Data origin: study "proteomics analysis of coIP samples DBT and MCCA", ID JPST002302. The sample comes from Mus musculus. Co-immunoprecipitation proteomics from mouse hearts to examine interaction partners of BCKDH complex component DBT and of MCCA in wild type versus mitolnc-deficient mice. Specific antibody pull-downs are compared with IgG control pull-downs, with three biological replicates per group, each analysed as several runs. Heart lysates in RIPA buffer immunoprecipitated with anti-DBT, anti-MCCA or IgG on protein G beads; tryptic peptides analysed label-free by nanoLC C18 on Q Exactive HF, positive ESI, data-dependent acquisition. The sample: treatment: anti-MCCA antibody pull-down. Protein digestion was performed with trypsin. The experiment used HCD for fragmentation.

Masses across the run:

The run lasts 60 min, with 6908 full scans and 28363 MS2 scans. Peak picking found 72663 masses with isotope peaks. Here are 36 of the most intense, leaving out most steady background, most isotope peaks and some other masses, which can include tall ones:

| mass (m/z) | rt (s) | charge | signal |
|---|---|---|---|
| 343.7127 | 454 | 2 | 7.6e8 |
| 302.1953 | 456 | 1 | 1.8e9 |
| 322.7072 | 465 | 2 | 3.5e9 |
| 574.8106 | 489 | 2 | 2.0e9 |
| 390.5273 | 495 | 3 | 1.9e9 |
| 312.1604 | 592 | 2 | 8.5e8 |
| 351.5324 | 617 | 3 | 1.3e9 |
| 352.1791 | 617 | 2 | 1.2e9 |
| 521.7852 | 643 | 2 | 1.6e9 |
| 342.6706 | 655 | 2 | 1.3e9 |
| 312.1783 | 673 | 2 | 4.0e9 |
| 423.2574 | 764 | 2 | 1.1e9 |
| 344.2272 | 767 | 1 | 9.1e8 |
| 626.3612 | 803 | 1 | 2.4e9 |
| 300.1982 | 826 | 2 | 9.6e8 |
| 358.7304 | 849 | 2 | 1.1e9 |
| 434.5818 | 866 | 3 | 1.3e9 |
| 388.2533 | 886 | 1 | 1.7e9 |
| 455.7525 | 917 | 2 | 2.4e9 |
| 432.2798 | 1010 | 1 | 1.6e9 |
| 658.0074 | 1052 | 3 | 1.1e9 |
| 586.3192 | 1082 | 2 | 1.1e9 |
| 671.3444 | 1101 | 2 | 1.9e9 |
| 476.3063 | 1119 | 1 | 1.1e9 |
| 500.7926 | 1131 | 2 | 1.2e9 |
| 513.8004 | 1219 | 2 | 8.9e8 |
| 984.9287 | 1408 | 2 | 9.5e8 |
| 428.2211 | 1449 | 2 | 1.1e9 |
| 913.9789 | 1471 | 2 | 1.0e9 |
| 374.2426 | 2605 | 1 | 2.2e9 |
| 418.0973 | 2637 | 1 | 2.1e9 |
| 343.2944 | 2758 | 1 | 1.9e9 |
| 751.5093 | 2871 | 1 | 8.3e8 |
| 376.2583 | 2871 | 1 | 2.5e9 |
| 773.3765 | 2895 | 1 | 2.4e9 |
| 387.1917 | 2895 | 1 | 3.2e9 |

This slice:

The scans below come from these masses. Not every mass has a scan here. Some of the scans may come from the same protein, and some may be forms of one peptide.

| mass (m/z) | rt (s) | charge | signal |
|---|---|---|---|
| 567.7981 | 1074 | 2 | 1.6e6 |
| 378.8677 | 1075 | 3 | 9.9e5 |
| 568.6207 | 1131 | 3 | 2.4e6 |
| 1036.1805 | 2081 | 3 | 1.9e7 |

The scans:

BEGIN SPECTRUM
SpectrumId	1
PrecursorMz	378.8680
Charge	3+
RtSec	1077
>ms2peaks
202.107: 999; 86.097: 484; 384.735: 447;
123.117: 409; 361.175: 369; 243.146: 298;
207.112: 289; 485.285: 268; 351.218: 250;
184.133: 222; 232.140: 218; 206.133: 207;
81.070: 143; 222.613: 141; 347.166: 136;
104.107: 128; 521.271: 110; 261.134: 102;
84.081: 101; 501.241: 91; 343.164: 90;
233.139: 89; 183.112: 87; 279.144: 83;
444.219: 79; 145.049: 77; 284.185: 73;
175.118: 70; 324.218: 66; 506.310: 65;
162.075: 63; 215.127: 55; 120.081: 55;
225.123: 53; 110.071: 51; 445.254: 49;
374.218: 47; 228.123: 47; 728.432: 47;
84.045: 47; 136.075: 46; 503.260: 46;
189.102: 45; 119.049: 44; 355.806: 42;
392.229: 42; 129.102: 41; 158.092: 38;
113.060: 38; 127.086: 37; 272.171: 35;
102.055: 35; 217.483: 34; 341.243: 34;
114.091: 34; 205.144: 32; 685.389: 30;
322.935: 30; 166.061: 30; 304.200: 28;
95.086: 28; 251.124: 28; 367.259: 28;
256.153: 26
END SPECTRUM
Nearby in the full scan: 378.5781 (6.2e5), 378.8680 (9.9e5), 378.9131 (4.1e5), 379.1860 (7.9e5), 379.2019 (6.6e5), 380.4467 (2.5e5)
What each peak is: [(84.045, "imm E-H2O"), (86.097, "imm L/I"), (102.055, "imm E"), (110.071, "imm H"), (114.091, "a1"), (158.092, "y1-NH3"), (175.118, "y1"), (222.613, "y4++"), (232.140, "y2"), (251.124, "y5++"), (261.134, "b2-H2O"), (279.144, "b2"), (347.166, "y3"), (374.218, "b3-H2O"), (392.229, "b3"), (444.219, "y4"), (501.241, "y5"), (503.260, "b4-H2O"), (521.271, "b4")]
Proposed peptides:
#1 [Acetyl]-VHIEIGPDGR - 0.85

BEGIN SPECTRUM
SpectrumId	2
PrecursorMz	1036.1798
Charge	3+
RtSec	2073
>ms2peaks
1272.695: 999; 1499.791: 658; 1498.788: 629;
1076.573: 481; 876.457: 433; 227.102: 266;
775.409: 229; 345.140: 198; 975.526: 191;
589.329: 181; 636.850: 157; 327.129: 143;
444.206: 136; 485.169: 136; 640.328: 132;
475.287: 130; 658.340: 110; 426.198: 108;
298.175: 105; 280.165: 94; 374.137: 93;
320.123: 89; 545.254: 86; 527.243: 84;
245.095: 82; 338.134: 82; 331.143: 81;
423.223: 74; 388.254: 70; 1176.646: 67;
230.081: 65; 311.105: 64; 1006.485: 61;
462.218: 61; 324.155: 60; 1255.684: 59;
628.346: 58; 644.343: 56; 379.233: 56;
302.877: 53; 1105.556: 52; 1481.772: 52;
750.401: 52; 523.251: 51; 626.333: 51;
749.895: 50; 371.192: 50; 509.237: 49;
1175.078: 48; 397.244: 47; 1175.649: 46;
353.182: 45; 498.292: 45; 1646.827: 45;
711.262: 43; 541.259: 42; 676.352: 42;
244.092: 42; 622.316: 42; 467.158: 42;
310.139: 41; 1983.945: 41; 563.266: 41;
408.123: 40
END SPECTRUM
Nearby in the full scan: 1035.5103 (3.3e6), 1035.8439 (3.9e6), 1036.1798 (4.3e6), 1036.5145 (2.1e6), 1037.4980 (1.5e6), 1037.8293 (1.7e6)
What each peak is: [(310.139, "b3"), (388.254, "y3"), (423.223, "b4")]
Proposed peptides:
#1 DPPLFLISC[Carbamidomethyl]FSPSFHDFPELRN[Deamidated]TLQK - 0.30

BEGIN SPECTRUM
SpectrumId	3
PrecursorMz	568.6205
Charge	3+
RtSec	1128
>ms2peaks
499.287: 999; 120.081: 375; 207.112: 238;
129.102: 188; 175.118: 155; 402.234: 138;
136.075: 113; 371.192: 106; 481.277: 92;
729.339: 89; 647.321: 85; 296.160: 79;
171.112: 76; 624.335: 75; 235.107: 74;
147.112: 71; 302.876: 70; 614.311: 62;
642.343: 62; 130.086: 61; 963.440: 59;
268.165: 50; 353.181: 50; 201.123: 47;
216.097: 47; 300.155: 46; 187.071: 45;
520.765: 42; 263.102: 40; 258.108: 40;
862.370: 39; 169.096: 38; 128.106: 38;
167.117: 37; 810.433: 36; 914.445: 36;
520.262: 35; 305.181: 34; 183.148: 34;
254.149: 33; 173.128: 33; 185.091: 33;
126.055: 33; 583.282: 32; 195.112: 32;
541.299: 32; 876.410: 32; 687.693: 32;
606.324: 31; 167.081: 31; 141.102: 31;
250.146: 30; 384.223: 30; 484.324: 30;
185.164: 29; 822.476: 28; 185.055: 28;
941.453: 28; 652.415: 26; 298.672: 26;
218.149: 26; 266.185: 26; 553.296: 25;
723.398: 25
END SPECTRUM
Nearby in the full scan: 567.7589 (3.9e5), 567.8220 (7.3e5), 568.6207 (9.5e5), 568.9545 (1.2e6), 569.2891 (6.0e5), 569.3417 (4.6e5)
What each peak is: [(120.081, "imm F"), (128.106, "a1"), (129.102, "y1-H2O"), (130.086, "y1-NH3"), (147.112, "y1"), (167.081, "int(PS-H2O)"), (167.117, "int(PP-CO)"), (171.112, "b3++"), (185.091, "int(PS)"), (187.071, "int(GE)"), (195.112, "int(PP)"), (201.123, "y2-NH3"), (207.112, "int(SF-CO)"), (218.149, "y2"), (235.107, "int(SF)"), (250.146, "y5++"), (258.108, "int(GEA)"), (263.102, "int(FD)"), (266.185, "b2-H2O"), (305.181, "y3"), (353.181, "int(PPSA)"), (384.223, "y4-H2O"), (402.234, "y4"), (481.277, "y5-H2O"), (499.287, "y5"), (541.299, "b5"), (614.311, "y6"), (624.335, "b6-H2O"), (642.343, "b6"), (723.398, "b7-H2O"), (729.339, "y7"), (810.433, "b8-H2O"), (876.410, "y8"), (963.440, "y9")]
Proposed peptides:
#1 [Acetyl]-LKGEATVSFDDPPSAK - 0.85

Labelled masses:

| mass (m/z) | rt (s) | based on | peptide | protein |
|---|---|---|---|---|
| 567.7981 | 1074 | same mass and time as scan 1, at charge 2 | [Acetyl]-VHIEIGPDGR | Hnrnph1 (or a close relative) |
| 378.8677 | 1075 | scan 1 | [Acetyl]-VHIEIGPDGR | Hnrnph1 (or a close relative) |
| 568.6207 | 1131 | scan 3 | [Acetyl]-LKGEATVSFDDPPSAK | Fus |
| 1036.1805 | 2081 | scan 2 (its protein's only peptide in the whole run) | DPPLFLISC[Carbamidomethyl]FSPSFHDFPELRN[Deamidated]TLQK (only a guess) | Igtp, if the peptide is right (rests on one peptide) |